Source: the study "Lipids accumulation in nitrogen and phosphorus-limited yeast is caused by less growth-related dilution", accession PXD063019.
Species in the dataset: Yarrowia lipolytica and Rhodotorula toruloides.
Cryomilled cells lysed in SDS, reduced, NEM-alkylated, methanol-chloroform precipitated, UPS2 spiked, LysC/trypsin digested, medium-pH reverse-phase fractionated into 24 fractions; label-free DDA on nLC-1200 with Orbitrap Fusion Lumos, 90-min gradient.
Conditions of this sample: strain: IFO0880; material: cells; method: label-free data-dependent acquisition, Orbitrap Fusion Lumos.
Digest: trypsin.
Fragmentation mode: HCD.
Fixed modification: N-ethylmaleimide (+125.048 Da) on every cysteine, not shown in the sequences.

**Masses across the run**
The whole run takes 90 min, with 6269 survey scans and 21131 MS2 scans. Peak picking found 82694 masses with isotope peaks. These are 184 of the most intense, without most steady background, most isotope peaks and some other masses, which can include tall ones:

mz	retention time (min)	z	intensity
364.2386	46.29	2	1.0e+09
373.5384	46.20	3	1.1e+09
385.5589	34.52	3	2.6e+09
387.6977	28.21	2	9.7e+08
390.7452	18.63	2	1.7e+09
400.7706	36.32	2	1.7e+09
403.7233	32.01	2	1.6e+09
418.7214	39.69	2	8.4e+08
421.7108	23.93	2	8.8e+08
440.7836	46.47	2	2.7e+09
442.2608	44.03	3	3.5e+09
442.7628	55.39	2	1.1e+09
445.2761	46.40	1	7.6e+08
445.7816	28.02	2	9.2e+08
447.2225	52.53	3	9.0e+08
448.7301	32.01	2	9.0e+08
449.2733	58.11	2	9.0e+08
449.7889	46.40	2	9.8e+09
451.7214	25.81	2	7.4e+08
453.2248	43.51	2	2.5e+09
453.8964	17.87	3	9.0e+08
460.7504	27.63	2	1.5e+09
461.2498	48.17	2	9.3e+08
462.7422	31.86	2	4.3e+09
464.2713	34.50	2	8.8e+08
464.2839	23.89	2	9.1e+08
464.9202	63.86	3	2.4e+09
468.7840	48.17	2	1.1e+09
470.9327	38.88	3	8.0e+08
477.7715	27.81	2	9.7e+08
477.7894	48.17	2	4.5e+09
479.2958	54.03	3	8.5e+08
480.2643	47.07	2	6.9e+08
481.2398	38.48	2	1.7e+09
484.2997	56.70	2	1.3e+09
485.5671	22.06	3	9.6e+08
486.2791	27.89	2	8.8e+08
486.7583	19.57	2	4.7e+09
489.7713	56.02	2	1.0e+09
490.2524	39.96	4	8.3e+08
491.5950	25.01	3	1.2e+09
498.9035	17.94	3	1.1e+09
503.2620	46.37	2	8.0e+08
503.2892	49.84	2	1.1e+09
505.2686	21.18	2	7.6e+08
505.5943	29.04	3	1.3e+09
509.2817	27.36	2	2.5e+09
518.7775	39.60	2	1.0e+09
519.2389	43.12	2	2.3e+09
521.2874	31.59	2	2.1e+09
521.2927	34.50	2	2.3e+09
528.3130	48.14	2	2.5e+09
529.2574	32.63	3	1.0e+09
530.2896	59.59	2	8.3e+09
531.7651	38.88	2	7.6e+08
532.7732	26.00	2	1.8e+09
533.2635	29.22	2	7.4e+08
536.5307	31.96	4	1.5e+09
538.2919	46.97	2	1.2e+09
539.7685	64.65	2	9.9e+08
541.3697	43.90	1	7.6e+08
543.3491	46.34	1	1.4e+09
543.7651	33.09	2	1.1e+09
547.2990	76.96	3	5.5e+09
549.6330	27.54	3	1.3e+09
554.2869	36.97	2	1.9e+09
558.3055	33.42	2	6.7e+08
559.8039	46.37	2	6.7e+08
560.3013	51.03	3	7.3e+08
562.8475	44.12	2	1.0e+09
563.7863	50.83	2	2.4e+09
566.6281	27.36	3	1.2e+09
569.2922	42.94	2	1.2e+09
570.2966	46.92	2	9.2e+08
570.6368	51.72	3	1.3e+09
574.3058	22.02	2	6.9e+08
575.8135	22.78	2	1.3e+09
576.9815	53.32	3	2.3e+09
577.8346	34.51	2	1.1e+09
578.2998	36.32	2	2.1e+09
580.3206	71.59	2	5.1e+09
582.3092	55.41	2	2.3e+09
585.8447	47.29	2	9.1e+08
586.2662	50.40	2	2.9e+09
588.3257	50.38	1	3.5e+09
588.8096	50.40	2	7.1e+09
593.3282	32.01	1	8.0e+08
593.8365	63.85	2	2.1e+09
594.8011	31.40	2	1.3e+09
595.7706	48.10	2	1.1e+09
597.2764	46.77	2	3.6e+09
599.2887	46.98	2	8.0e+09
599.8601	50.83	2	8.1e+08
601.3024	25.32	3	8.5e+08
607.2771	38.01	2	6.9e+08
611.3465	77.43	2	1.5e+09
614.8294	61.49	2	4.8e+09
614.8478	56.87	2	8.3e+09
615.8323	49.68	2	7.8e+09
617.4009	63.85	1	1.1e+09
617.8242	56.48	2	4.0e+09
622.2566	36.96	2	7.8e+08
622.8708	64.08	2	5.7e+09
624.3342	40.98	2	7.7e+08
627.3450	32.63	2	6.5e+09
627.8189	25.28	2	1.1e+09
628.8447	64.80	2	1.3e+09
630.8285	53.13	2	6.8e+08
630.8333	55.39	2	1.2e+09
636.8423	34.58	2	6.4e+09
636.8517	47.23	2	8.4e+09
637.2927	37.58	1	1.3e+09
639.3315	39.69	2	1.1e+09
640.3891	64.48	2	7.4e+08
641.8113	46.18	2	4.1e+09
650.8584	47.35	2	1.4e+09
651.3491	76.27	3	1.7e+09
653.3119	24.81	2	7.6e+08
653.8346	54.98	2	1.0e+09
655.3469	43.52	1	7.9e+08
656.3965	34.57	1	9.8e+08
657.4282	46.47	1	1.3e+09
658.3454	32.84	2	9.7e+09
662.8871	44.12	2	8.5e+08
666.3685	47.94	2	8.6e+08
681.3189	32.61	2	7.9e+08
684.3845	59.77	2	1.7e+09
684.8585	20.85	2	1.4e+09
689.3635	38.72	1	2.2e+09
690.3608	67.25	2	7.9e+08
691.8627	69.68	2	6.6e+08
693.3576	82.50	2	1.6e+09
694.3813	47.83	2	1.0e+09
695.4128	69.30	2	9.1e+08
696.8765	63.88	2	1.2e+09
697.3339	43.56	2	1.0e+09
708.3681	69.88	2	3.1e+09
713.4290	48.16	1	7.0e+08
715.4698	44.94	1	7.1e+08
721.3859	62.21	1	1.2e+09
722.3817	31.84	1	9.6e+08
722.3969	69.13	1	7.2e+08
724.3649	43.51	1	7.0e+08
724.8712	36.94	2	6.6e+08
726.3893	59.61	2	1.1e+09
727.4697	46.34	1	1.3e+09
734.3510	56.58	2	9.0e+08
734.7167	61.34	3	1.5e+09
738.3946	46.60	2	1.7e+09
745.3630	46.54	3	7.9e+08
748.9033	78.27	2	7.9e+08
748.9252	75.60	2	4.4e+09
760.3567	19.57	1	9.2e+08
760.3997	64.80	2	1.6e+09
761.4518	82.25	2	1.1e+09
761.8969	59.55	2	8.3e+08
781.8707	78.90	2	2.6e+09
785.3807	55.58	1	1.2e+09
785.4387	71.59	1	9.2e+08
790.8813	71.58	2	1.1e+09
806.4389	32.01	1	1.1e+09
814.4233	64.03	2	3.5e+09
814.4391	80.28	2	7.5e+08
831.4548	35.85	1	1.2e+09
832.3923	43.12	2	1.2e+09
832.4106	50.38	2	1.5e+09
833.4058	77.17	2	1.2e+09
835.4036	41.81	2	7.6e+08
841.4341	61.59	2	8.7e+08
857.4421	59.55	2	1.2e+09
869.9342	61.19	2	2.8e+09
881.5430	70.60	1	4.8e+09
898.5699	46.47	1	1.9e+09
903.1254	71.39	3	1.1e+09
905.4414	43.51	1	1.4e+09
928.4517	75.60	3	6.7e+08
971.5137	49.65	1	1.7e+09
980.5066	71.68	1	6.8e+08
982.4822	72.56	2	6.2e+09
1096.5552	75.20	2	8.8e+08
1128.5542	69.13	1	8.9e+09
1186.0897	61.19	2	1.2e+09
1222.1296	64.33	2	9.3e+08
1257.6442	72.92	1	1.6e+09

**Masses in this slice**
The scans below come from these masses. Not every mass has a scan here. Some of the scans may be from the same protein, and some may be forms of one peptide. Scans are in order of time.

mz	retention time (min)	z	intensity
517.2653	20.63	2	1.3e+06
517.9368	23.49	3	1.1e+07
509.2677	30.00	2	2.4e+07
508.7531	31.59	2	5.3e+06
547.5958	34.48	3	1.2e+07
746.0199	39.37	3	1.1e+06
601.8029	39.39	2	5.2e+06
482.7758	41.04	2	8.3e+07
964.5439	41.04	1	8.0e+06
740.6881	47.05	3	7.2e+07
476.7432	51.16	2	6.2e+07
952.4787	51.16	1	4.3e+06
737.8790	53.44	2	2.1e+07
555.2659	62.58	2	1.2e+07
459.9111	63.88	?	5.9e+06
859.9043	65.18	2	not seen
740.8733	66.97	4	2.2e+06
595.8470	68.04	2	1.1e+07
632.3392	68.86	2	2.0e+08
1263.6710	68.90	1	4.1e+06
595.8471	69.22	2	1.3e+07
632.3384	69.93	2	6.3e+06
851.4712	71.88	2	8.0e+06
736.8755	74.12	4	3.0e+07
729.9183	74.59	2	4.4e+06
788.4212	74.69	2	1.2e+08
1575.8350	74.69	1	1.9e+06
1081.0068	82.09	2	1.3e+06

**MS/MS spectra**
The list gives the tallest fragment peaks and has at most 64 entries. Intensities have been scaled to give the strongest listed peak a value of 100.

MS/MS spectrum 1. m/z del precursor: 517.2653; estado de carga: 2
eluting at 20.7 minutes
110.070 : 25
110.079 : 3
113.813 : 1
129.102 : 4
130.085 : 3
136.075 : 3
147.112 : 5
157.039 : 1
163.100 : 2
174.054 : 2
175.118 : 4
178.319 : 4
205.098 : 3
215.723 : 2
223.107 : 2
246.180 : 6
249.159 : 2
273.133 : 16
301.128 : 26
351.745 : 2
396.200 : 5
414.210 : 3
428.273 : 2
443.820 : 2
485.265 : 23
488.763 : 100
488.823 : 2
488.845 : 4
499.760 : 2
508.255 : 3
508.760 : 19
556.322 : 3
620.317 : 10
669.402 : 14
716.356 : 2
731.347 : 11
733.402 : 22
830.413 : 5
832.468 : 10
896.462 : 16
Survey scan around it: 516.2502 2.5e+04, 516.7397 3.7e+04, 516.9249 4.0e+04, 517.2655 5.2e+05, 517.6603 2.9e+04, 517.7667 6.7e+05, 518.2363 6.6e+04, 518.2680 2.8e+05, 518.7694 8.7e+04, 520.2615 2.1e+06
Candidate: HYIQAM(+15.99)VR (highly likely)
Protein: BY PROTMAP: gi|472586483|gb|EMS24002.1| MAGE family protein [Rhodosporidium toruloides NP11] gi|647397887|emb|CDR41275.1| RHTO0S06e00232g1_1 [Rhodosporidium toruloides] (FGENESH: predicted gene_2.6, A0A0K3CCT3)
Interpreted peaks: 301.128 -> b2; 110.070 -> H immonium; 485.265 -> precursor-CH4SO^2; 733.402 -> y6; 273.133 -> a2; 896.462 -> y7; 669.402 -> y6-CH4SO; 832.468 -> y7-CH4SO; 620.317 -> y5; 396.200 -> b3-H2O; 175.118 -> y1; 508.255 -> precursor-H2O^2; 414.210 -> b3; 136.075 -> Y immonium

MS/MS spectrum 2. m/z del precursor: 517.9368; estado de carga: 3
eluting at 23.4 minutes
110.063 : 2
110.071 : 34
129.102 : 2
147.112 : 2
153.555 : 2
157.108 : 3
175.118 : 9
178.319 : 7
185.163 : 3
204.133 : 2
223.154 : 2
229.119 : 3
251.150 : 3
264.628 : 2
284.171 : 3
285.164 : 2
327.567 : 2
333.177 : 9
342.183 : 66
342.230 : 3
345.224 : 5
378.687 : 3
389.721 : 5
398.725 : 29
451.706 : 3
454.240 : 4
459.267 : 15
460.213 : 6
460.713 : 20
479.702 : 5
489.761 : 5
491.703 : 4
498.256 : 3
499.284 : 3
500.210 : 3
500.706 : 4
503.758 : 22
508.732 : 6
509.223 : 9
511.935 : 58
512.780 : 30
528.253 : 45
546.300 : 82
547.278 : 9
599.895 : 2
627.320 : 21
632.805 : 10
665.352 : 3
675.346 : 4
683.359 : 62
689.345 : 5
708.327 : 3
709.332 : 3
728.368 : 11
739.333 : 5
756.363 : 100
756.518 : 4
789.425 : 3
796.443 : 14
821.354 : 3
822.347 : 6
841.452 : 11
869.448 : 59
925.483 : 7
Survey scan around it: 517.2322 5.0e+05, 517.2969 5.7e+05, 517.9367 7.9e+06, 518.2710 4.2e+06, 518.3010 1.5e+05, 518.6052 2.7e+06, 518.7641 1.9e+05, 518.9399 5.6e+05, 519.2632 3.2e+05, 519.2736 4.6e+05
Candidate: RQAGDVEIHSNGIR (almost certain)
Protein: FACT complex subunit (AAT19DRAFT_13541, A0A2T0ABX2)
Interpreted peaks: 756.363 -> b7; 546.300 -> y5; 342.183 -> y6^2; 683.359 -> y6; 869.448 -> b8; 511.935 -> precursor-H2O^3; 528.253 -> b5; 110.071 -> H immonium; 512.780 -> y9^2; 398.725 -> y7^2; 503.758 -> b9^2; 627.320 -> b6; 459.267 -> y4; 796.443 -> y7; 841.452 -> a8; 728.368 -> a7; 632.805 -> b12^2; 547.278 -> b10^2; 175.118 -> y1; 333.177 -> y6-H2O^2; 925.483 -> y8; 689.345 -> b13^2; 345.224 -> y3; 389.721 -> y7-H2O^2; 739.333 -> b7-NH3; 454.240 -> y8-H2O^2; 665.352 -> y6-H2O; 378.687 -> b7^2; 251.150 -> internal IH; 157.108 -> y1-H2O; 229.119 -> internal VE; 223.154 -> internal IH-CO; 285.164 -> b2; 264.628 -> b5^2

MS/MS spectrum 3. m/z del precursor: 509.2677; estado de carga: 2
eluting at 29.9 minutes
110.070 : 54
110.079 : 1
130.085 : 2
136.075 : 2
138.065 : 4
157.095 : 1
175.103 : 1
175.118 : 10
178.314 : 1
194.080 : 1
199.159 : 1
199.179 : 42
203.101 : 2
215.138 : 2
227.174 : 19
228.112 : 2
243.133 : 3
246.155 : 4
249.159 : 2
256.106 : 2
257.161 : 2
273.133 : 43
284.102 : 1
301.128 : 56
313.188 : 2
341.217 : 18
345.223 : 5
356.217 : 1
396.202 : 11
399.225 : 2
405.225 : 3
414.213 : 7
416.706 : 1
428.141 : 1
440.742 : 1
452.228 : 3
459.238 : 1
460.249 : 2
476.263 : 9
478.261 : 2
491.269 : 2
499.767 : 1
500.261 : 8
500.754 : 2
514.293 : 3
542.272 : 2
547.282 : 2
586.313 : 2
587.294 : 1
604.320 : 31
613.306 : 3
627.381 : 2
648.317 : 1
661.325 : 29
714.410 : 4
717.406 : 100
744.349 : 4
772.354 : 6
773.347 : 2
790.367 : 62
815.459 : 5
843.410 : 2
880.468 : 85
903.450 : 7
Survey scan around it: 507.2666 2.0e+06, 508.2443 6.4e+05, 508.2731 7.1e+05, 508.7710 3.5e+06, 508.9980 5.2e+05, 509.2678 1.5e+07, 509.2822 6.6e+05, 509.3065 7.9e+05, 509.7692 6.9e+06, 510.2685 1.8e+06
Relative to scan 1, the neutral mass is about 16.00 Da lighter. The peaks in common include scan 1's b2, b3 and y1. Moved by the same mass: that scan's y5 to 604.320, y6 to 717.406, y7 to 880.468.
Candidate: HYIQAMVR (almost certain)
Protein: BY PROTMAP: gi|472586483|gb|EMS24002.1| MAGE family protein [Rhodosporidium toruloides NP11] gi|647397887|emb|CDR41275.1| RHTO0S06e00232g1_1 [Rhodosporidium toruloides] (FGENESH: predicted gene_2.6, A0A0K3CCT3)
Interpreted peaks: 717.406 -> y6; 880.468 -> y7; 301.128 -> b2; 110.070 -> H immonium; 273.133 -> a2; 604.320 -> y5; 396.202 -> b3-H2O; 175.118 -> y1; 476.263 -> y4; 500.261 -> precursor-H2O^2; 414.213 -> b3; 744.349 -> b6; 405.225 -> y3; 613.306 -> b5; 136.075 -> Y immonium; 542.272 -> b4; 257.161 -> y2-NH3; 843.410 -> b7; 500.754 -> precursor-NH3^2; 440.742 -> y7^2; 587.294 -> y5-NH3; 459.238 -> y4-NH3
Probable co-eluting peptide: LLEGGSDVAR/2 at m/z 508.77, with 227.174 -> b2; 246.155 -> y2; 345.223 -> y3; 356.217 -> b3; 460.249 -> y4; 547.282 -> y5; 661.325 -> y7; 790.367 -> y8; 903.450 -> y9

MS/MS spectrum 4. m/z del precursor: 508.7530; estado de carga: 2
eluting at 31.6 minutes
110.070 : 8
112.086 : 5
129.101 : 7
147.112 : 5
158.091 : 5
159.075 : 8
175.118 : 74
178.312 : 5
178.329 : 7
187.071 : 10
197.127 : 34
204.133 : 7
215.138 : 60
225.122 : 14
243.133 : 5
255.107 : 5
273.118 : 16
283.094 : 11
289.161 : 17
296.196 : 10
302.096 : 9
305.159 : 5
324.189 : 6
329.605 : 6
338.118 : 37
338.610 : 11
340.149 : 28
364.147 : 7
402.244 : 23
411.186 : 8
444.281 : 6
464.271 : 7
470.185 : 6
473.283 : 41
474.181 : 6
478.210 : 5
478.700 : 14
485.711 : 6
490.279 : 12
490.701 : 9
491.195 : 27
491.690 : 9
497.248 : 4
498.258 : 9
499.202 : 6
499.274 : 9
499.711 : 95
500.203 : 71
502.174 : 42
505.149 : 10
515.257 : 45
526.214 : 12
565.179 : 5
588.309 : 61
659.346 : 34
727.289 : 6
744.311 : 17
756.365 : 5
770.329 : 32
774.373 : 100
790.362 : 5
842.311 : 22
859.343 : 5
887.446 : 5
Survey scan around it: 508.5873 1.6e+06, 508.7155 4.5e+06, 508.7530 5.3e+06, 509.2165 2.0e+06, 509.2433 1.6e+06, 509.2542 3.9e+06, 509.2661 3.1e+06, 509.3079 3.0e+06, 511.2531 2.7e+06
Candidate: EIDADAINR (almost certain)
Protein: FACT complex subunit (AAT19DRAFT_13541, A0A2T0ABX2)
Interpreted peaks: 774.373 -> y7; 175.118 -> y1; 588.309 -> y5; 215.138 -> a2; 473.283 -> y4; 659.346 -> y6; 340.149 -> b3-H2O; 402.244 -> y3; 289.161 -> y2; 225.122 -> b2-H2O; 526.214 -> b5-H2O; 187.071 -> internal DA; 302.096 -> internal DAD; 411.186 -> b4-H2O; 159.075 -> internal DA-CO; 243.133 -> b2; 158.091 -> y1-NH3; 756.365 -> y7-H2O; 887.446 -> y8; 112.086 -> R-NH3 immonium

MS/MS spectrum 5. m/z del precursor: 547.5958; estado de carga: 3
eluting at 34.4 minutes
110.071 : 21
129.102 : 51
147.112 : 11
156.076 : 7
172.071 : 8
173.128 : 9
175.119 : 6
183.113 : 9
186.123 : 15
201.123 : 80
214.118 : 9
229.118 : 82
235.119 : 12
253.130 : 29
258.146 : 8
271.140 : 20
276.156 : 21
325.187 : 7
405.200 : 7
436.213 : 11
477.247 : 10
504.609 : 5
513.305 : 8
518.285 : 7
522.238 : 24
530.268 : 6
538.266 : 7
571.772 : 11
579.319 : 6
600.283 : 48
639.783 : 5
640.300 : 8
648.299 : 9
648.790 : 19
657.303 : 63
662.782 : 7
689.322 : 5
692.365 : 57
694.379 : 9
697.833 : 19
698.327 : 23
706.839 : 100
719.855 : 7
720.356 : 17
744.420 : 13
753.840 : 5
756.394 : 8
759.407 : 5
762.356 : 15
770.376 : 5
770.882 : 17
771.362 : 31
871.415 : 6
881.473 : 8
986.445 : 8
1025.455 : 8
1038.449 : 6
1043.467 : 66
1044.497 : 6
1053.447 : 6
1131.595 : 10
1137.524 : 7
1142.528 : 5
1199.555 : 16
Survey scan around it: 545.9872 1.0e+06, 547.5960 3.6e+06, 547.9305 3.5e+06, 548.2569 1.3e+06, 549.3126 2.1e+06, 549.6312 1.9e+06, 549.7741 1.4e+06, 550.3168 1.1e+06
Candidate: VEVNGVGDDHTLEEK (almost certain)
Protein: Microbody peroxisome biogenesis protein peroxin 3 (FGENESH: predicted gene_17.16, A0A0K3CRI0)
Interpreted peaks: 706.839 -> y13^2; 229.118 -> b2; 201.123 -> a2; 1043.467 -> y9; 657.303 -> y12^2; 129.102 -> y1-H2O; 600.283 -> y11^2; 771.362 -> y14^2; 522.238 -> y9^2; 698.327 -> y13-NH3^2; 110.071 -> H immonium; 276.156 -> y2; 271.140 -> internal VNG; 648.790 -> y12-NH3^2; 697.833 -> y13-H2O^2; 1199.555 -> y11; 762.356 -> y14-H2O^2; 186.123 -> internal VN-CO; 571.772 -> y10^2; 147.112 -> y1; 436.213 -> y7^2; 214.118 -> internal VN; 648.299 -> y12-H2O^2; 756.394 -> y6; 172.071 -> internal NG; 258.146 -> y2-H2O; 1025.455 -> y9-H2O; 986.445 -> y8; 518.285 -> y4; 405.200 -> y3; 871.415 -> y7; 770.376 -> b8; 1142.528 -> y10

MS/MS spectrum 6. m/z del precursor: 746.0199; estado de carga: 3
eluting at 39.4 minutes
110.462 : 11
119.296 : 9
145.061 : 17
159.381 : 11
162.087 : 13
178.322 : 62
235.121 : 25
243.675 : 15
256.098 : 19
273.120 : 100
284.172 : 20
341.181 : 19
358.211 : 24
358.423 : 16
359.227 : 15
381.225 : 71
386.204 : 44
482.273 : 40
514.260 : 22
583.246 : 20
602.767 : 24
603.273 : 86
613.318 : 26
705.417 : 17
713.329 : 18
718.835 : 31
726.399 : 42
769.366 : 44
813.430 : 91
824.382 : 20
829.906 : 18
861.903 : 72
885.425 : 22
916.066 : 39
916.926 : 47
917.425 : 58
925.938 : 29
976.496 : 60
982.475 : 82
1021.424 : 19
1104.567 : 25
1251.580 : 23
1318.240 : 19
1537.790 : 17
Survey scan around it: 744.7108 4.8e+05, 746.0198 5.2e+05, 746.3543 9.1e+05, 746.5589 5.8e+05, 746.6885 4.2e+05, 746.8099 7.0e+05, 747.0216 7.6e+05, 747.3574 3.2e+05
Candidate: SGQIQGQTGQM(+15.99)QYSLMTPHK (almost certain)
Protein: S-methyl-5'-thioadenosine phosphorylase (RHTO0S_23e02234g, A0A061BQ41)
Interpreted peaks: 273.120 -> b3; 813.430 -> y7; 982.475 -> y17^2; 861.903 -> y15^2; 381.225 -> y3; 976.496 -> y8; 917.425 -> y16-NH3^2; 916.926 -> y16-H2O^2; 769.366 -> y13^2; 386.204 -> b4; 726.399 -> y6; 482.273 -> y4; 718.835 -> y12^2; 925.938 -> y16^2; 613.318 -> y5; 235.121 -> internal PH; 358.211 -> a4; 1251.580 -> y10; 514.260 -> b5; 824.382 -> y14-H2O^2; 284.172 -> y2; 829.906 -> y15-CH4SO^2; 145.061 -> b2

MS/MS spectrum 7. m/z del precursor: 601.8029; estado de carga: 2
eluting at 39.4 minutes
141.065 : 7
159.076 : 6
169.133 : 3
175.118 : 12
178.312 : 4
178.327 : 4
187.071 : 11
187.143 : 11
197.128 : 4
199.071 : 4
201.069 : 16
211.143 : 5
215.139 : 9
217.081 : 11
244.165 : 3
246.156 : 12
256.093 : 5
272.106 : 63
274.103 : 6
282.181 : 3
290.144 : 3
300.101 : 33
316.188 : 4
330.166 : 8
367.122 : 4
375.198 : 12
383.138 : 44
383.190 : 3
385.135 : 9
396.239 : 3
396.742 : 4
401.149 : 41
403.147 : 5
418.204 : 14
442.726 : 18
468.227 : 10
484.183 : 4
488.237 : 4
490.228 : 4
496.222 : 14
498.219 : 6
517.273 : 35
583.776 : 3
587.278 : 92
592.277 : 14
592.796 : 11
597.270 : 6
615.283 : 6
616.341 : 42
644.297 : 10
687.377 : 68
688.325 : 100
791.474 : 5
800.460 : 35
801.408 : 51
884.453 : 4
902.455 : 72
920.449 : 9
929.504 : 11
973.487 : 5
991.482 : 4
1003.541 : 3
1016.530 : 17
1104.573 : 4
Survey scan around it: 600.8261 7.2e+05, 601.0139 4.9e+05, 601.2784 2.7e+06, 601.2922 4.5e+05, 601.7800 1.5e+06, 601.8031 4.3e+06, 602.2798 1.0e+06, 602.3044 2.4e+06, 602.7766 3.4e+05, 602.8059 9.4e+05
Candidate: GESELAVVQDR (almost certain)
Protein: Small ribosomal subunit protein mS38 (AAT19DRAFT_15849, A0A2T0A584)
Interpreted peaks: 687.377 -> y6; 616.341 -> y5; 800.460 -> y7; 517.273 -> y4; 1016.530 -> y9; 418.204 -> y3; 175.118 -> y1; 592.796 -> precursor-H2O^2; 187.071 -> b2; 929.504 -> y8; 385.135 -> b4-H2O; 330.166 -> internal SEL; 159.076 -> a2; 274.103 -> b3; 498.219 -> b5-H2O; 256.093 -> b3-H2O; 403.147 -> b4; 290.144 -> y2
Probable co-eluting peptide: CATITPDEAR/2 at m/z 601.28, with 246.156 -> y2; 300.101 -> b2; 375.198 -> y3; 401.149 -> b3; 490.228 -> y4; 587.278 -> y5; 615.283 -> b5; 688.325 -> y6; 801.408 -> y7; 902.455 -> y8

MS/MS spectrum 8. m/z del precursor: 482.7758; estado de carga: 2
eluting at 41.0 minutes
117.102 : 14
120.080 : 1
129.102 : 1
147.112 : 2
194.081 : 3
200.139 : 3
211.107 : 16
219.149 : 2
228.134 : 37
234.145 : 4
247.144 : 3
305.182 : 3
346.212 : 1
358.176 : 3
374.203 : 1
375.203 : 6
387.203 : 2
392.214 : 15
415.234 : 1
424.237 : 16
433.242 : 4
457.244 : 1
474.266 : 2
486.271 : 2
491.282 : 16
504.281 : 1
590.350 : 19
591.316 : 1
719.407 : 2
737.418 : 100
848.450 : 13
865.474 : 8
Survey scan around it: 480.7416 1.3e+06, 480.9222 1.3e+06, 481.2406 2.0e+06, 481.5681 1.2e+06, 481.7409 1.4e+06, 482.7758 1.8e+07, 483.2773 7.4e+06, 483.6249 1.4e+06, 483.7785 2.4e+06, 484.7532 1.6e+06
Candidate: VQFVVSASK (almost certain)
Protein: FACT complex subunit (AAT19DRAFT_13541, A0A2T0ABX2)
Interpreted peaks: 737.418 -> y7; 228.134 -> b2; 590.350 -> y6; 424.237 -> y8-H2O^2; 491.282 -> y5; 211.107 -> b2-NH3; 392.214 -> y4; 848.450 -> y8-NH3; 865.474 -> y8; 375.203 -> b3; 234.145 -> y2; 433.242 -> y8^2; 305.182 -> y3; 247.144 -> internal FV; 200.139 -> a2; 358.176 -> b3-NH3; 719.407 -> y7-H2O; 474.266 -> b4; 219.149 -> internal FV-CO; 147.112 -> y1; 346.212 -> internal FVV; 129.102 -> y1-H2O; 457.244 -> b4-NH3; 374.203 -> y4-H2O; 120.080 -> F immonium

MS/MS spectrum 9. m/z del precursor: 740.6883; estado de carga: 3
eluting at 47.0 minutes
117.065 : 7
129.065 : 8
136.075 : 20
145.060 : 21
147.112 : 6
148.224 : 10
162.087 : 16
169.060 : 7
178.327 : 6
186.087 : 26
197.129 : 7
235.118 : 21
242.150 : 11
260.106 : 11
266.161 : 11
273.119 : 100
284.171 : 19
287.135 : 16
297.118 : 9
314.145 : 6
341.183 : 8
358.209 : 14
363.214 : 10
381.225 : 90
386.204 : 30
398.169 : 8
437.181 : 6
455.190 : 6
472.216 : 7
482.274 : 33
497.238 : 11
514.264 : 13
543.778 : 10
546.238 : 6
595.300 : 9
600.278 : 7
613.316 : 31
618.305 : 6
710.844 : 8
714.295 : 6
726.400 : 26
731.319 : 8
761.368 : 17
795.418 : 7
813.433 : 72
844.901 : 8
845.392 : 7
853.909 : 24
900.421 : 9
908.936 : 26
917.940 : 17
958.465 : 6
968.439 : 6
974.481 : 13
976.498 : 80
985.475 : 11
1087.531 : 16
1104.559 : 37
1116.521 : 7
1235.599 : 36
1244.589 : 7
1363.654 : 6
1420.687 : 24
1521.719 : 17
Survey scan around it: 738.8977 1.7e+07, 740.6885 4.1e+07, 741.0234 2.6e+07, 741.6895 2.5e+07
Compared with scan 6, this peptide measures about 15.99 Da lighter. Shared peaks include that scan's b5, y2, y3, y4, y5, y6, y7 and y8. Shifted by that mass, divided by the ion's charge: that scan's y10 to 1235.599, y12^2 to 710.844, y13^2 to 761.368, y15^2 to 853.909, y16^2 to 917.940.
Candidate: SGQIQGQTGQMQYSLMTPHK (almost certain)
Protein: S-methyl-5'-thioadenosine phosphorylase (RHTO0S_23e02234g, A0A061BQ41)
Interpreted peaks: 273.119 -> b3; 381.225 -> y3; 976.498 -> y8; 813.433 -> y7; 1104.559 -> y9; 1235.599 -> y10; 482.274 -> y4; 613.316 -> y5; 386.204 -> b4; 726.400 -> y6; 908.936 -> y16-H2O^2; 186.087 -> internal GQ; 1420.687 -> y12; 853.909 -> y15^2; 145.060 -> b2; 235.118 -> internal PH; 136.075 -> Y immonium; 284.171 -> y2; 917.940 -> y16^2; 1521.719 -> y13; 761.368 -> y13^2; 1087.531 -> y9-NH3; 287.135 -> internal GQT; 358.209 -> a4; 514.264 -> b5; 974.481 -> y17^2; 497.238 -> b5-NH3; 260.106 -> internal QM; 266.161 -> y2-H2O; 985.475 -> b10; 242.150 -> internal QI; 543.778 -> y9-H2O^2; 363.214 -> y3-H2O; 595.300 -> y5-H2O; 710.844 -> y12^2; 844.901 -> y15-H2O^2; 1116.521 -> b11; 845.392 -> y15-NH3^2; 117.065 -> a2; 1244.589 -> b12; 795.418 -> y7-H2O; 968.439 -> b10-NH3; 314.145 -> internal QGQ; 147.112 -> y1; 1363.654 -> y11; 618.305 -> y10^2

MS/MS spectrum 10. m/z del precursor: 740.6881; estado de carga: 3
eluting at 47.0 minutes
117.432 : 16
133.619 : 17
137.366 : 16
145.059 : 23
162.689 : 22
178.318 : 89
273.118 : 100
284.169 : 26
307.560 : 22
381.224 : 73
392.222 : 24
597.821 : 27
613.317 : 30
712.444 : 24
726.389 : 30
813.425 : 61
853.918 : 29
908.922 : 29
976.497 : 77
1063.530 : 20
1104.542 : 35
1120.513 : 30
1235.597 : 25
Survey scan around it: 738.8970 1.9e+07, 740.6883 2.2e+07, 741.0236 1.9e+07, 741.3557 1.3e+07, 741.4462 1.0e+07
Same precursor as scan 9 and at about the same time. Shared peaks include that scan's y3, y5, y6, y7, y8, y9, y10 and y15^2.
Candidate: SGQIQGQTGQMQYSLMTPHK (almost certain)
Protein: S-methyl-5'-thioadenosine phosphorylase (RHTO0S_23e02234g, A0A061BQ41)
Interpreted peaks: 273.118 -> b3; 976.497 -> y8; 381.224 -> y3; 813.425 -> y7; 1104.542 -> y9; 726.389 -> y6; 613.317 -> y5; 908.922 -> y16-H2O^2; 853.918 -> y15^2; 284.169 -> y2; 1235.597 -> y10; 145.059 -> b2

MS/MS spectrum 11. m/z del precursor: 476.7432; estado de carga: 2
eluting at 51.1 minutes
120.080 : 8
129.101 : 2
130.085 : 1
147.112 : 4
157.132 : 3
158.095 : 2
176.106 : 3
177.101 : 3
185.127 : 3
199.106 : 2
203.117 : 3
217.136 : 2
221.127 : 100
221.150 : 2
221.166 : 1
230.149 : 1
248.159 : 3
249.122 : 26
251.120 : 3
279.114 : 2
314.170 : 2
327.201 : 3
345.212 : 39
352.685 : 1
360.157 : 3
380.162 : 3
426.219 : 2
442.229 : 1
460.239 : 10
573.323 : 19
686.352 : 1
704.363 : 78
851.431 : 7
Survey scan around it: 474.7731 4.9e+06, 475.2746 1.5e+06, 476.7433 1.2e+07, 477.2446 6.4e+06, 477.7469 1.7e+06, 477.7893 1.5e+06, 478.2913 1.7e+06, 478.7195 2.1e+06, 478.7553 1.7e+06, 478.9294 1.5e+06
Candidate: TFMIDPTK (almost certain)
Protein: FACT complex subunit (AAT19DRAFT_13541, A0A2T0ABX2)
Interpreted peaks: 221.127 -> a2; 704.363 -> y6; 345.212 -> y3; 249.122 -> b2; 573.323 -> y5; 460.239 -> y4; 120.080 -> F immonium; 851.431 -> y7; 147.112 -> y1; 251.120 -> internal FM-CO; 327.201 -> y3-H2O; 380.162 -> b3; 248.159 -> y2; 360.157 -> internal MID; 426.219 -> y7^2; 199.106 -> internal PT; 129.101 -> y1-H2O; 279.114 -> internal FM; 130.085 -> y1-NH3; 442.229 -> y4-H2O; 230.149 -> y2-H2O; 352.685 -> y6^2; 686.352 -> y6-H2O

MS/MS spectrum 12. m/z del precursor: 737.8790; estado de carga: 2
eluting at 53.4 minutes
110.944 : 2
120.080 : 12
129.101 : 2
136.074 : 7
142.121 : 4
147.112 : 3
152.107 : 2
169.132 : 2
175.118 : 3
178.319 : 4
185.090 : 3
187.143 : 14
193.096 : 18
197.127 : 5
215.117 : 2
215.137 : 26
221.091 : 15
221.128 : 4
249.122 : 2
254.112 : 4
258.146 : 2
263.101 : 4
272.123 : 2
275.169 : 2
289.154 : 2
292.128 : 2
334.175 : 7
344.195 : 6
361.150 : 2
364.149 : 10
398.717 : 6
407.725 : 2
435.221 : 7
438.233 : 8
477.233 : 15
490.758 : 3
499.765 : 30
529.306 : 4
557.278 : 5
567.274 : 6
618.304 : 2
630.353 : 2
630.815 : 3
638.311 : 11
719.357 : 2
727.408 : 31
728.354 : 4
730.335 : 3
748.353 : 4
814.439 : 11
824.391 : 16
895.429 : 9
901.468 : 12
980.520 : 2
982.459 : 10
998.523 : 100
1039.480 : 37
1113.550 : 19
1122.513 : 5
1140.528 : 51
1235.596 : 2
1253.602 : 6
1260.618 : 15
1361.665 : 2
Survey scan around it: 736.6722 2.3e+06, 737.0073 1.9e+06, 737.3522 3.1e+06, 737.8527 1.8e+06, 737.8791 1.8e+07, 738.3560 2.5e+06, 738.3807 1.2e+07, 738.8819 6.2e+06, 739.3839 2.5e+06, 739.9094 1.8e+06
Candidate: LTFDPSSPTGPTVR (almost certain)
Protein: Decapping nuclease (FGENESH: predicted gene_1.385, A0A0K3C4H9)
Interpreted peaks: 998.523 -> y10; 727.408 -> y7; 499.765 -> y10^2; 215.137 -> b2; 1113.550 -> y11; 477.233 -> b4; 1260.618 -> y12; 187.143 -> a2; 901.468 -> y9; 120.080 -> F immonium; 814.439 -> y8; 364.149 -> internal TFD; 398.717 -> y8-H2O^2; 344.195 -> b3-H2O; 557.278 -> y11^2; 197.127 -> b2-H2O; 263.101 -> internal FD; 529.306 -> y5; 254.112 -> internal PSS-H2O; 221.128 -> internal TF-CO; 748.353 -> b7; 630.815 -> y12^2; 490.758 -> y10-H2O^2; 175.118 -> y1; 185.090 -> internal PS; 730.335 -> b7-H2O; 272.123 -> internal PSS; 1361.665 -> y13; 980.520 -> y10-H2O; 630.353 -> y6; 249.122 -> internal TF; 407.725 -> y8^2

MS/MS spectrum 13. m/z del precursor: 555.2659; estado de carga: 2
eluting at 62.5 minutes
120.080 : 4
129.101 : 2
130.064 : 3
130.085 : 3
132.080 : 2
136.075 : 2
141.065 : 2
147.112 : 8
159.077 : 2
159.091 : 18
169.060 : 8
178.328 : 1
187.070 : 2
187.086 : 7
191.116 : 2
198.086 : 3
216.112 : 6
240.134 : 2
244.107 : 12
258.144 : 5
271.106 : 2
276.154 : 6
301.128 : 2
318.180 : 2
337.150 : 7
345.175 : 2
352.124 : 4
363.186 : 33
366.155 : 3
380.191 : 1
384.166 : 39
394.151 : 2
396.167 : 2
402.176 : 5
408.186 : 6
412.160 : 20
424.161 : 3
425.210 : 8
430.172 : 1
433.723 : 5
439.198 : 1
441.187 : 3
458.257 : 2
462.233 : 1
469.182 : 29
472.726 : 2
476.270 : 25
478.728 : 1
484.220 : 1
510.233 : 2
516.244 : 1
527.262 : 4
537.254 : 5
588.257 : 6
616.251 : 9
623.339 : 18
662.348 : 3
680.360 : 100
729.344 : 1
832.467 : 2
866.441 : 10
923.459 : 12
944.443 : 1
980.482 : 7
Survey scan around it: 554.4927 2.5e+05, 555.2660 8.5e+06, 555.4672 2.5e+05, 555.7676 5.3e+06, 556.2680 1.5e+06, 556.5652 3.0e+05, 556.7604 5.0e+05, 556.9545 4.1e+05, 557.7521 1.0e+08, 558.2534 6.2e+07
Candidate: EGGWGFLSEK (almost certain)
Protein: FACT complex subunit (AAT19DRAFT_13541, A0A2T0ABX2)
Interpreted peaks: 680.360 -> y6; 363.186 -> y3; 469.182 -> b5-H2O; 476.270 -> y4; 412.160 -> b4-H2O; 159.091 -> W immonium; 623.339 -> y5; 244.107 -> internal GW; 923.459 -> y8; 866.441 -> y7; 616.251 -> b6-H2O; 147.112 -> y1; 169.060 -> b2-H2O; 425.210 -> y7-NH3^2; 980.482 -> y9; 276.154 -> y2; 216.112 -> internal GW-CO; 433.723 -> y7^2; 402.176 -> a4; 258.144 -> y2-H2O; 120.080 -> F immonium; 130.085 -> y1-NH3; 662.348 -> y6-H2O; 129.101 -> y1-H2O; 187.070 -> b2; 458.257 -> y4-H2O; 159.077 -> a2; 345.175 -> y3-H2O; 301.128 -> internal GGW; 318.180 -> internal GFL; 430.172 -> b4; 462.233 -> y8^2

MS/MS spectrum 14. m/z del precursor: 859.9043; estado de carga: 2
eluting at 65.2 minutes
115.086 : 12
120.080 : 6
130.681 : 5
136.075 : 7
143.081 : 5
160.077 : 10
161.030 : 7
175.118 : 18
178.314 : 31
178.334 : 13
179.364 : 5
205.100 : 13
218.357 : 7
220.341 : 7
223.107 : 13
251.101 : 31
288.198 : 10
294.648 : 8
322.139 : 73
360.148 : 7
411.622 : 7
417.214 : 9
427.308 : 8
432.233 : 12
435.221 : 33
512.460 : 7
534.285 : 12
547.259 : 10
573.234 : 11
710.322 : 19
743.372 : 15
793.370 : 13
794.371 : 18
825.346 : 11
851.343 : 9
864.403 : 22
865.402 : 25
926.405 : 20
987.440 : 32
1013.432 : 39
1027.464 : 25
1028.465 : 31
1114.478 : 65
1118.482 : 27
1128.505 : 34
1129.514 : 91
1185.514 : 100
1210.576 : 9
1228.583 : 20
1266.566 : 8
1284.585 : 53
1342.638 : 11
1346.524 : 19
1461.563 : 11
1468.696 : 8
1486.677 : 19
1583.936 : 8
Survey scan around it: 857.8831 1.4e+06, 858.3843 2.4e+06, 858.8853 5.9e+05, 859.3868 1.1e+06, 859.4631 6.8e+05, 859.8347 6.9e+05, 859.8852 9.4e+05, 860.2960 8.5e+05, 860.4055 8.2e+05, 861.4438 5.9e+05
Candidate: SYALVATSTDYDAWR (almost certain)
Protein: S-methyl-5'-thioadenosine phosphorylase (RHTO0S_23e02234g, A0A061BQ41)
Interpreted peaks: 1185.514 -> y10; 322.139 -> b3; 1114.478 -> y9; 1284.585 -> y11; 1013.432 -> y8; 435.221 -> b4; 251.101 -> b2; 926.405 -> y7; 710.322 -> y5; 175.118 -> y1; 223.107 -> a2; 534.285 -> b5; 432.233 -> y3; 825.346 -> y6; 547.259 -> y4; 417.214 -> b4-H2O; 1266.566 -> y11-H2O; 1468.696 -> y13; 136.075 -> Y immonium

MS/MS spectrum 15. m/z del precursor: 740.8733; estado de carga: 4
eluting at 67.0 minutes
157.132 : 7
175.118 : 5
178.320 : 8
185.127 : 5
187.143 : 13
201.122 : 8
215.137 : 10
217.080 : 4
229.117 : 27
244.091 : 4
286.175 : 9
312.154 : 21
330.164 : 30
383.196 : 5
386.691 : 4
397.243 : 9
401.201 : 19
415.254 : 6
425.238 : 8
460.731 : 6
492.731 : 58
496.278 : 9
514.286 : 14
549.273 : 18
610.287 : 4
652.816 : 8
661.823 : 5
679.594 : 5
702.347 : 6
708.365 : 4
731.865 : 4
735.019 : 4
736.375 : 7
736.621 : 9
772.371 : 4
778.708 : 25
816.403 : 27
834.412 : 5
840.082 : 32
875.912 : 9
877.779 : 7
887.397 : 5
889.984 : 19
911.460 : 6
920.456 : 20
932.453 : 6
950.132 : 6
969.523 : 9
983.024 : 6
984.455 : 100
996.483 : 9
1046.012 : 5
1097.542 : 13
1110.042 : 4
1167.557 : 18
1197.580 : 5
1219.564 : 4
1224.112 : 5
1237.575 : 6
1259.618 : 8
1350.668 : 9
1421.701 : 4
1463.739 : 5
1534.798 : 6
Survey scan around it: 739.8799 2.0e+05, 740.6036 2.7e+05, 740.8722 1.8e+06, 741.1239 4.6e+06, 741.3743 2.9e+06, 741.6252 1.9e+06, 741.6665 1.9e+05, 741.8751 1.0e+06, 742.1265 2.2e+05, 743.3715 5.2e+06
Candidate: IDTLAIDQVQIHENSSVLPDEM(+15.99)LAHR (almost certain)
Protein: DNA-directed RNA polymerase II subunit RPB3 (FGENESH: predicted gene_8.433, A0A0K3CJ91)
Interpreted peaks: 984.455 -> y8; 492.731 -> y8^2; 840.082 -> y22^3; 330.164 -> b3; 816.403 -> y21^3; 229.117 -> b2; 778.708 -> y20^3; 312.154 -> b3-H2O; 920.456 -> y8-CH4SO; 401.201 -> internal DTLA; 549.273 -> y9^2; 1167.557 -> y20^2; 514.286 -> b5; 1097.542 -> y9; 187.143 -> internal TL-CO; 215.137 -> internal TL; 736.621 -> precursor-NH3^4; 875.912 -> y15^2; 496.278 -> b5-H2O; 996.483 -> y17^2; 969.523 -> b9; 286.175 -> internal TLA; 397.243 -> internal SVLP; 201.122 -> a2; 1259.618 -> y22^2; 425.238 -> b4-H2O; 877.779 -> y23^3; 736.375 -> precursor-H2O^4; 157.132 -> internal LA-CO; 460.731 -> y8-CH4SO^2; 911.460 -> y24^3; 932.453 -> y16^2; 1046.012 -> y18^2; 185.127 -> internal LA; 887.397 -> y7; 175.118 -> y1; 772.371 -> y6; 217.080 -> internal DT; 1110.042 -> y19^2; 386.691 -> y6^2; 244.091 -> internal DQ

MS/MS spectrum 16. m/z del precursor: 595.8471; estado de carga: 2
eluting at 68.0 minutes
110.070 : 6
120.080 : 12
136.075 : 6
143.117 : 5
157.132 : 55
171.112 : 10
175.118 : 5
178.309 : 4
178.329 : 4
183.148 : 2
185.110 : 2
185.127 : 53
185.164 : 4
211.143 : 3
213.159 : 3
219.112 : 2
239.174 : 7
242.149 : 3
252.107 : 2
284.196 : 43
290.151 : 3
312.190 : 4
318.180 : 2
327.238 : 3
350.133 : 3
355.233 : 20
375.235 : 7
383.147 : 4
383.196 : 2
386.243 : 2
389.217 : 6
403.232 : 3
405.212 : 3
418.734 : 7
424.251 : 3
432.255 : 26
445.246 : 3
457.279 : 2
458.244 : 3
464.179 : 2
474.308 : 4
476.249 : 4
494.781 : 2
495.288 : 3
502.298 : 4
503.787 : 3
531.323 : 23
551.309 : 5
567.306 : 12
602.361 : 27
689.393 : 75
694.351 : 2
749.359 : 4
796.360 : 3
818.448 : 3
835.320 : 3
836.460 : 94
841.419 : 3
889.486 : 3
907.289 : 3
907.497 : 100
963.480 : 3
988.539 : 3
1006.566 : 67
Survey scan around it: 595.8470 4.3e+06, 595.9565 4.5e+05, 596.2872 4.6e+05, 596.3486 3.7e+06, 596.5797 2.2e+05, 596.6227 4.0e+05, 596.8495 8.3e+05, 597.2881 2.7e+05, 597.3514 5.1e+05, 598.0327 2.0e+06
Candidate: AIVAFSAVGSLR (almost certain)
Protein: S-methyl-5'-thioadenosine phosphorylase (RHTO0S_23e02234g, A0A061BQ41)
Interpreted peaks: 907.497 -> y9; 836.460 -> y8; 689.393 -> y7; 1006.566 -> y10; 157.132 -> a2; 185.127 -> b2; 284.196 -> b3; 602.361 -> y6; 432.255 -> y4; 531.323 -> y5; 355.233 -> b4; 120.080 -> F immonium; 171.112 -> internal VA; 418.734 -> y8^2; 375.235 -> y3; 143.117 -> internal VA-CO; 175.118 -> y1; 502.298 -> b5; 474.308 -> a5; 185.164 -> internal IV-CO; 445.246 -> y9-H2O^2; 213.159 -> internal IV; 889.486 -> y9-H2O; 327.238 -> a4; 503.787 -> y10^2; 818.448 -> y8-H2O; 405.212 -> internal VAFS; 494.781 -> y10-H2O^2; 219.112 -> internal AF; 318.180 -> internal VAF

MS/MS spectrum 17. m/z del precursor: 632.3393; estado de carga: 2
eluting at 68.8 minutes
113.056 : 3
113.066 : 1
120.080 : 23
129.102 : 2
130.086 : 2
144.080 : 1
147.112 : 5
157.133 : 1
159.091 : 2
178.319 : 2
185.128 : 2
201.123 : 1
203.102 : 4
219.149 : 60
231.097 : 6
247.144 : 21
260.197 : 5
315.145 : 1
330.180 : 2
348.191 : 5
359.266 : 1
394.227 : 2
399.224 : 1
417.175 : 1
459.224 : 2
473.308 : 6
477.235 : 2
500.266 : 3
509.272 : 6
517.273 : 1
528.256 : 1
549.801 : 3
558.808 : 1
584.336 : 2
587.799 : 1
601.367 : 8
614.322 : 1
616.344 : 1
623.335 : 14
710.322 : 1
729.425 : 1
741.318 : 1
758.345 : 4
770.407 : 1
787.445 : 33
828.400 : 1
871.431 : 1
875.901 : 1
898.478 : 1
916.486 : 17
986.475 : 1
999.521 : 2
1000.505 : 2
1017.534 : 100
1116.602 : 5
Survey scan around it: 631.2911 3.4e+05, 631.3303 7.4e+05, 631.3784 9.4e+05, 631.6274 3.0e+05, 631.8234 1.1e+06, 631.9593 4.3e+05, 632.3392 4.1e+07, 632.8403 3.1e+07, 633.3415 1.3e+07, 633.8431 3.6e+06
Candidate: FVTEWQNVLK (almost certain)
Protein: FACT complex subunit (AAT19DRAFT_13541, A0A2T0ABX2)
Interpreted peaks: 1017.534 -> y8; 219.149 -> a2; 787.445 -> y6; 120.080 -> F immonium; 247.144 -> b2; 916.486 -> y7; 623.335 -> precursor-H2O^2; 601.367 -> y5; 231.097 -> internal TE; 509.272 -> y8^2; 473.308 -> y4; 1116.602 -> y9; 348.191 -> b3; 260.197 -> y2; 147.112 -> y1; 203.102 -> internal TE-CO; 549.801 -> y9-H2O^2; 500.266 -> y8-H2O^2; 459.224 -> b4-H2O; 330.180 -> b3-H2O; 1000.505 -> y8-NH3; 999.521 -> y8-H2O; 477.235 -> b4; 159.091 -> W immonium; 129.102 -> y1-H2O; 130.086 -> y1-NH3; 394.227 -> y6^2; 584.336 -> y5-NH3; 558.808 -> y9^2; 986.475 -> b8-H2O; 898.478 -> y7-H2O; 528.256 -> internal WQNV; 315.145 -> internal WQ; 201.123 -> internal VT; 359.266 -> y3; 417.175 -> internal TEW

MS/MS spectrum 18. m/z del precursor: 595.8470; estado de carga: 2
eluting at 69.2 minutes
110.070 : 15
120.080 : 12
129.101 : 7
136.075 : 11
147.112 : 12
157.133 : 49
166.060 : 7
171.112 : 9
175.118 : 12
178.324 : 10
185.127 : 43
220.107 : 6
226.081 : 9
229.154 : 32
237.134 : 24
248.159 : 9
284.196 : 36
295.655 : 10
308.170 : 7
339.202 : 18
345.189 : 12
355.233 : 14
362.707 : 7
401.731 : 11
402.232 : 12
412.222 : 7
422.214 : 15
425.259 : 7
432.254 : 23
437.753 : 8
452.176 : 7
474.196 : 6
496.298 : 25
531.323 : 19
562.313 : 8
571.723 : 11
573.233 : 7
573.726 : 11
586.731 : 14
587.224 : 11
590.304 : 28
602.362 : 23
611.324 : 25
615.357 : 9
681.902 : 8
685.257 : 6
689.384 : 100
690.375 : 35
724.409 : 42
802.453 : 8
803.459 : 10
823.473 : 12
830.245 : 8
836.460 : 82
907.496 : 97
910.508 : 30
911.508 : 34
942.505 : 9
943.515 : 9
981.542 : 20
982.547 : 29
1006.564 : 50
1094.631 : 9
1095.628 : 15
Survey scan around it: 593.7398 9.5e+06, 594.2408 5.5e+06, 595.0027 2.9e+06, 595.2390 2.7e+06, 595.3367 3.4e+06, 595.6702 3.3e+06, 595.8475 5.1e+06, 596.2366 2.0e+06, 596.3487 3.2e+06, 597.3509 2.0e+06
Same precursor as scan 16. Shared peaks include scan 16's b4, y1, y4, y5, y6, y8, y9 and y10.
Candidate: AIVAFSAVGSLR (almost certain)
Protein: S-methyl-5'-thioadenosine phosphorylase (RHTO0S_23e02234g, A0A061BQ41)
Interpreted peaks: 907.496 -> y9; 836.460 -> y8; 1006.564 -> y10; 157.133 -> a2; 185.127 -> b2; 284.196 -> b3; 602.362 -> y6; 432.254 -> y4; 531.323 -> y5; 355.233 -> b4; 175.118 -> y1; 120.080 -> F immonium; 171.112 -> internal VA

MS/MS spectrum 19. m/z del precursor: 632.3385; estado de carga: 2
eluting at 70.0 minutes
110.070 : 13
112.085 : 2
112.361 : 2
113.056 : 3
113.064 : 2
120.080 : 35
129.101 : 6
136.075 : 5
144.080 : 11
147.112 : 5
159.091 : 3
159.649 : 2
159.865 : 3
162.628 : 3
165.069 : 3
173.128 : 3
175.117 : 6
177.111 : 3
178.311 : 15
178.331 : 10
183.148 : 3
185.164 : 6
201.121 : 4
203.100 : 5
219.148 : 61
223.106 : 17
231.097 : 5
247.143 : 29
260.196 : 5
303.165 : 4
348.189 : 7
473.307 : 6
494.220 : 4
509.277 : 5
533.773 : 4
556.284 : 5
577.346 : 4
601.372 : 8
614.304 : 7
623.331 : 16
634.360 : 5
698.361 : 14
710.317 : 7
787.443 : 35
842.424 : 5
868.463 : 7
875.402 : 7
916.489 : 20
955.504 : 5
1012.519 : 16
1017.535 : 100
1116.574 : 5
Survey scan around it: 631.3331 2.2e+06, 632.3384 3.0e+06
The same precursor as scan 17. The peaks in common include that scan's y1, y2, y4, y5, y6, y7, y8 and y8^2.
Candidate: FVTEWQNVLK (almost certain)
Protein: FACT complex subunit (AAT19DRAFT_13541, A0A2T0ABX2)
Interpreted peaks: 1017.535 -> y8; 219.148 -> a2; 120.080 -> F immonium; 787.443 -> y6; 247.143 -> b2; 916.489 -> y7; 623.331 -> precursor-H2O^2; 601.372 -> y5; 348.189 -> b3; 473.307 -> y4; 129.101 -> y1-H2O; 203.100 -> internal TE-CO; 509.277 -> y8^2; 260.196 -> y2; 231.097 -> internal TE; 147.112 -> y1; 201.121 -> internal VT; 173.128 -> internal VT-CO; 159.091 -> W immonium

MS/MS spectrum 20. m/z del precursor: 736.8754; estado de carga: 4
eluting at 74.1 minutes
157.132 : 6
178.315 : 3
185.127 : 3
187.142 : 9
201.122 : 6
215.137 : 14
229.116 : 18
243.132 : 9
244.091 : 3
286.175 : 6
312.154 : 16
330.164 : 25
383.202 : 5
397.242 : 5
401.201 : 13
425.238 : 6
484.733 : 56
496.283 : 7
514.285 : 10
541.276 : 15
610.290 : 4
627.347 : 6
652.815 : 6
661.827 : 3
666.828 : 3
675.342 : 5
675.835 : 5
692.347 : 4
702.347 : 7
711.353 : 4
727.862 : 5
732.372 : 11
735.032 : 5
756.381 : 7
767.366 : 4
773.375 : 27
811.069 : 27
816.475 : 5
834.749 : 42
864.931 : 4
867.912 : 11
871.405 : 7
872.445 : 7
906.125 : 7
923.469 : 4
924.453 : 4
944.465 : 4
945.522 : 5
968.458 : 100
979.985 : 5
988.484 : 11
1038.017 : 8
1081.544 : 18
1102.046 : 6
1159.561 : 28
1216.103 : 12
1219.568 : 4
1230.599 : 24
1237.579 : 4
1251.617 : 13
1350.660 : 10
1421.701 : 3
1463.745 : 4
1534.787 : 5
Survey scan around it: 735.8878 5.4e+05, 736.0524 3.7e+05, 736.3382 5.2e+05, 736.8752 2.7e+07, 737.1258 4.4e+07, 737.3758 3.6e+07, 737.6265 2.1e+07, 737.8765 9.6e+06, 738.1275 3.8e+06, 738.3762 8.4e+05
Compared with scan 15, the neutral mass is about 15.99 Da lighter. Recurring here: scan 15's b2, b3 and b5. Moved by the same mass, divided by the ion's charge: that scan's y6 to 756.381, y7 to 871.405, y8 to 968.458, y8^2 to 484.733, y9 to 1081.544.
Candidate: IDTLAIDQVQIHENSSVLPDEMLAHR (almost certain)
Protein: DNA-directed RNA polymerase II subunit RPB3 (FGENESH: predicted gene_8.433, A0A0K3CJ91)
Interpreted peaks: 968.458 -> y8; 484.733 -> y8^2; 834.749 -> y22^3; 811.069 -> y21^3; 773.375 -> y20^3; 330.164 -> b3; 1081.544 -> y9; 229.116 -> b2; 312.154 -> b3-H2O; 541.276 -> y9^2; 215.137 -> internal TL; 1251.617 -> y22^2; 401.201 -> internal DTLA; 1216.103 -> y21^2; 867.912 -> y15^2; 988.484 -> y17^2; 732.372 -> precursor-H2O^4; 514.285 -> b5; 187.142 -> internal TL-CO; 1038.017 -> y18^2; 872.445 -> y23^3; 906.125 -> y24^3; 871.405 -> y7; 756.381 -> y6; 201.122 -> a2; 1102.046 -> y19^2; 157.132 -> internal LA-CO; 425.238 -> b4-H2O; 286.175 -> internal TLA; 735.032 -> y19^3; 397.242 -> internal SVLP; 924.453 -> y16^2; 923.469 -> b17-H2O^2; 692.347 -> y18^3; 944.465 -> y25^3; 244.091 -> internal DQ; 185.127 -> internal LA

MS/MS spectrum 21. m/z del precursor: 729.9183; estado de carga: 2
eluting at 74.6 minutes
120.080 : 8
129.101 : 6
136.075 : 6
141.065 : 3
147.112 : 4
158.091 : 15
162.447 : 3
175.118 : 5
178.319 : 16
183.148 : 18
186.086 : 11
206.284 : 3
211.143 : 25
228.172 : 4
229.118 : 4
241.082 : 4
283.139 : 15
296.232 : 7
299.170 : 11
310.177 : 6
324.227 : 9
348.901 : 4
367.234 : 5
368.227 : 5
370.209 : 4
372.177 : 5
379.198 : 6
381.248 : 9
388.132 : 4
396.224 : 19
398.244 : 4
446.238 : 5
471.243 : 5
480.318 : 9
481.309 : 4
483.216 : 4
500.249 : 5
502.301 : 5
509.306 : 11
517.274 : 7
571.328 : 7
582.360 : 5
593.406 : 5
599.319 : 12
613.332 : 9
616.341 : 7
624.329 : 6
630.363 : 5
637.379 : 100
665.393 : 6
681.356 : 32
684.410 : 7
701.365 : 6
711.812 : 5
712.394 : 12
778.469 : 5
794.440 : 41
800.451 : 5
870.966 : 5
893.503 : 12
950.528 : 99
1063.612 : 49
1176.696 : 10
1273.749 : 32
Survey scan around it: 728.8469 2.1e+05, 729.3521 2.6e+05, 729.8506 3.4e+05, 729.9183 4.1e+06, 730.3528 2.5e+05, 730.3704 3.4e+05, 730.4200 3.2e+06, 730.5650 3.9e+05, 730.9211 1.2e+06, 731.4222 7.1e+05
Candidate: NAPLIGVIGGSGLYK (almost certain)
Protein: S-methyl-5'-thioadenosine phosphorylase (RHTO0S_23e02234g, A0A061BQ41)
Interpreted peaks: 637.379 -> y13^2; 950.528 -> y10; 1063.612 -> y11; 794.440 -> y8; 681.356 -> y7; 1273.749 -> y13; 211.143 -> internal PL; 396.224 -> b4; 183.148 -> internal PL-CO; 158.091 -> a2; 283.139 -> b3; 893.503 -> y9; 186.086 -> b2; 509.306 -> b5; 1176.696 -> y12; 480.318 -> internal PLIGV; 381.248 -> internal PLIG; 324.227 -> internal PLI; 624.329 -> y6; 129.101 -> y1-H2O; 379.198 -> b4-NH3; 310.177 -> y2; 136.075 -> Y immonium; 665.393 -> b7; 368.227 -> a4; 481.309 -> a5; 147.112 -> y1

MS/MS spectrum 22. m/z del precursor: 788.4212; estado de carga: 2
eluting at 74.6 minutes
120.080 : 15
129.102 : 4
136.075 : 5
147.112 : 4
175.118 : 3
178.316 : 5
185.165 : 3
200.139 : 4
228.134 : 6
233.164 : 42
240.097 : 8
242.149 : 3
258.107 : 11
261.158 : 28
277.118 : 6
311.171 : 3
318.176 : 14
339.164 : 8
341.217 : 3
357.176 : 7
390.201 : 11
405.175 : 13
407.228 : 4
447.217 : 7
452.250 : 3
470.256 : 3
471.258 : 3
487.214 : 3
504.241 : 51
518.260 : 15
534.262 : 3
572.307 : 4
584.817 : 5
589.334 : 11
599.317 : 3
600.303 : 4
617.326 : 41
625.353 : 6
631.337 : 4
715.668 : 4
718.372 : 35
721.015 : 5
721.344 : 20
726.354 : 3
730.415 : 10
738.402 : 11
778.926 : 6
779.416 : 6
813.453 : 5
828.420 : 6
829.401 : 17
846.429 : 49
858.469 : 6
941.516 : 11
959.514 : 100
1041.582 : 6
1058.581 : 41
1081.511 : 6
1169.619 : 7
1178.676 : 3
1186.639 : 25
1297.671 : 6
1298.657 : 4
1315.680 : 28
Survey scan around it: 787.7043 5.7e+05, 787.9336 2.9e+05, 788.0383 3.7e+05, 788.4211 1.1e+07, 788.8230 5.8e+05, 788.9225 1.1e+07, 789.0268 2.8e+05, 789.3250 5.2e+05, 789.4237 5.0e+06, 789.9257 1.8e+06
Candidate: LFEQVIQTIGEGNK (almost certain)
Protein: FACT complex subunit (AAT19DRAFT_13541, A0A2T0ABX2)
Interpreted peaks: 959.514 -> b8; 504.241 -> y5; 846.429 -> y8; 233.164 -> a2; 617.326 -> b5; 1058.581 -> y10; 718.372 -> y7; 261.158 -> b2; 1315.680 -> b12; 1186.639 -> y11; 829.401 -> y8-NH3; 518.260 -> b4; 120.080 -> F immonium; 318.176 -> y3; 405.175 -> internal FEQ; 390.201 -> b3; 258.107 -> internal EQ; 941.516 -> b8-H2O; 589.334 -> a5; 730.415 -> b6; 240.097 -> internal EQ-H2O; 339.164 -> internal EQV-H2O; 357.176 -> internal EQV; 447.217 -> y4; 1169.619 -> y11-NH3; 858.469 -> b7; 828.420 -> y8-H2O; 277.118 -> internal FE; 228.134 -> internal QV; 1297.671 -> b12-H2O; 779.416 -> precursor-H2O^2; 584.817 -> y11-H2O^2; 129.102 -> y1-H2O; 1298.657 -> b12-NH3; 600.303 -> b5-NH3; 200.139 -> internal QV-CO; 147.112 -> y1; 599.317 -> b5-H2O; 341.217 -> internal QVI; 471.258 -> y9-H2O^2; 242.149 -> internal IQ; 487.214 -> y5-NH3; 470.256 -> internal EQVI

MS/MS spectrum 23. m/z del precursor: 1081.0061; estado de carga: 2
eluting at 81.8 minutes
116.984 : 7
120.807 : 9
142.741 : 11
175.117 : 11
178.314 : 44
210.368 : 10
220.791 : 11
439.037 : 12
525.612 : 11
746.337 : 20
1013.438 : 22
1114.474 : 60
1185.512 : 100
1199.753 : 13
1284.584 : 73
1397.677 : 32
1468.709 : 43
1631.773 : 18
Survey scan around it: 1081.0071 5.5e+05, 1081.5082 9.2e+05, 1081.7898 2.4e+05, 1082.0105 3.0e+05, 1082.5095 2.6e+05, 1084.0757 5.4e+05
Compared with scan 14, this peptide measures about 442.20 Da heavier. The peaks in common include that scan's y1, y8, y9, y10, y11 and y13.
Candidate: EAELSYALVATSTDYDAWR (highly likely)
Protein: S-methyl-5'-thioadenosine phosphorylase (RHTO0S_23e02234g, A0A061BQ41)
Interpreted peaks: 1185.512 -> y10; 1284.584 -> y11; 1114.474 -> y9; 1468.709 -> y13; 1397.677 -> y12; 1013.438 -> y8; 746.337 -> b7-H2O; 1631.773 -> y14; 175.117 -> y1

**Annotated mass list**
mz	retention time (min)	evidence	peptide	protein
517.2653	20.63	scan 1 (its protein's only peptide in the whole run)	HYIQAM(+15.99)VR	BY PROTMAP: gi|472586483|gb|EMS24002.1| MAGE family protein [Rhodosporidium toruloides NP11] gi|647397887|emb|CDR41275.1| RHTO0S06e00232g1_1 [Rhodosporidium toruloides] (A0A0K3CCT3) (rests on one peptide)
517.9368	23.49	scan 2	RQAGDVEIHSNGIR	FACT complex subunit (A0A2T0ABX2)
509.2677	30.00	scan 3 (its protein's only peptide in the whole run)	HYIQAMVR	BY PROTMAP: gi|472586483|gb|EMS24002.1| MAGE family protein [Rhodosporidium toruloides NP11] gi|647397887|emb|CDR41275.1| RHTO0S06e00232g1_1 [Rhodosporidium toruloides] (A0A0K3CCT3) (rests on one peptide)
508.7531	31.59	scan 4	EIDADAINR	FACT complex subunit (A0A2T0ABX2)
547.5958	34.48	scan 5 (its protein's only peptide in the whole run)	VEVNGVGDDHTLEEK	Microbody peroxisome biogenesis protein peroxin 3 (A0A0K3CRI0) (rests on one peptide)
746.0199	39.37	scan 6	SGQIQGQTGQM(+15.99)QYSLMTPHK	S-methyl-5'-thioadenosine phosphorylase (A0A061BQ41)
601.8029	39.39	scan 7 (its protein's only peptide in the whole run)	GESELAVVQDR	Small ribosomal subunit protein mS38 (A0A2T0A584) (rests on one peptide)
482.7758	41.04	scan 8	VQFVVSASK	FACT complex subunit (A0A2T0ABX2)
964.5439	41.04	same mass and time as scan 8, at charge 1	VQFVVSASK	FACT complex subunit (A0A2T0ABX2)
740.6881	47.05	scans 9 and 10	SGQIQGQTGQMQYSLMTPHK	S-methyl-5'-thioadenosine phosphorylase (A0A061BQ41)
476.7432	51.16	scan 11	TFMIDPTK	FACT complex subunit (A0A2T0ABX2)
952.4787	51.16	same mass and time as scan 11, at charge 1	TFMIDPTK	FACT complex subunit (A0A2T0ABX2)
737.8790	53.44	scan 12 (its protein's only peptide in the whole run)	LTFDPSSPTGPTVR	Decapping nuclease (A0A0K3C4H9) (rests on one peptide)
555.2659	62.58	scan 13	EGGWGFLSEK	FACT complex subunit (A0A2T0ABX2)
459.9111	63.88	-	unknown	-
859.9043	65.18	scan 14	SYALVATSTDYDAWR	S-methyl-5'-thioadenosine phosphorylase (A0A061BQ41)
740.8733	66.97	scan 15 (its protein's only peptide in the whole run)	IDTLAIDQVQIHENSSVLPDEM(+15.99)LAHR	DNA-directed RNA polymerase II subunit RPB3 (A0A0K3CJ91) (rests on one peptide)
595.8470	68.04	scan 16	AIVAFSAVGSLR	S-methyl-5'-thioadenosine phosphorylase (A0A061BQ41)
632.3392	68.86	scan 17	FVTEWQNVLK	FACT complex subunit (A0A2T0ABX2)
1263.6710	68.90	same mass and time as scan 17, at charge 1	FVTEWQNVLK	FACT complex subunit (A0A2T0ABX2)
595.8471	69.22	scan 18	AIVAFSAVGSLR	S-methyl-5'-thioadenosine phosphorylase (A0A061BQ41)
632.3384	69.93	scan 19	FVTEWQNVLK	FACT complex subunit (A0A2T0ABX2)
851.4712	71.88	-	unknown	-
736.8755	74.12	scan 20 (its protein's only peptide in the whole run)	IDTLAIDQVQIHENSSVLPDEMLAHR	DNA-directed RNA polymerase II subunit RPB3 (A0A0K3CJ91) (rests on one peptide)
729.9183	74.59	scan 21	NAPLIGVIGGSGLYK	S-methyl-5'-thioadenosine phosphorylase (A0A061BQ41)
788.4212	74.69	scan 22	LFEQVIQTIGEGNK	FACT complex subunit (A0A2T0ABX2)
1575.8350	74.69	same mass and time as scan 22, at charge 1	LFEQVIQTIGEGNK	FACT complex subunit (A0A2T0ABX2)
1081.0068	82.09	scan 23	EAELSYALVATSTDYDAWR	S-methyl-5'-thioadenosine phosphorylase (A0A061BQ41)

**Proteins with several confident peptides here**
- Scans 2, 4, 8, 11, 13, 17, 19 and 22: 7 peptides of FACT complex subunit (AAT19DRAFT_13541, A0A2T0ABX2). These scans cover residues 59-67, 103-116, 129-138, 279-286, 456-464, 656-669 and 906-915 of its 1009 residues.
- Scans 6, 9, 10, 14, 16, 18, 21 and 23: 5 peptides of S-methyl-5'-thioadenosine phosphorylase (RHTO0S_23e02234g, A0A061BQ41). These scans cover residues 13-27, 97-108, 224-242 and 281-300 of its 354 residues.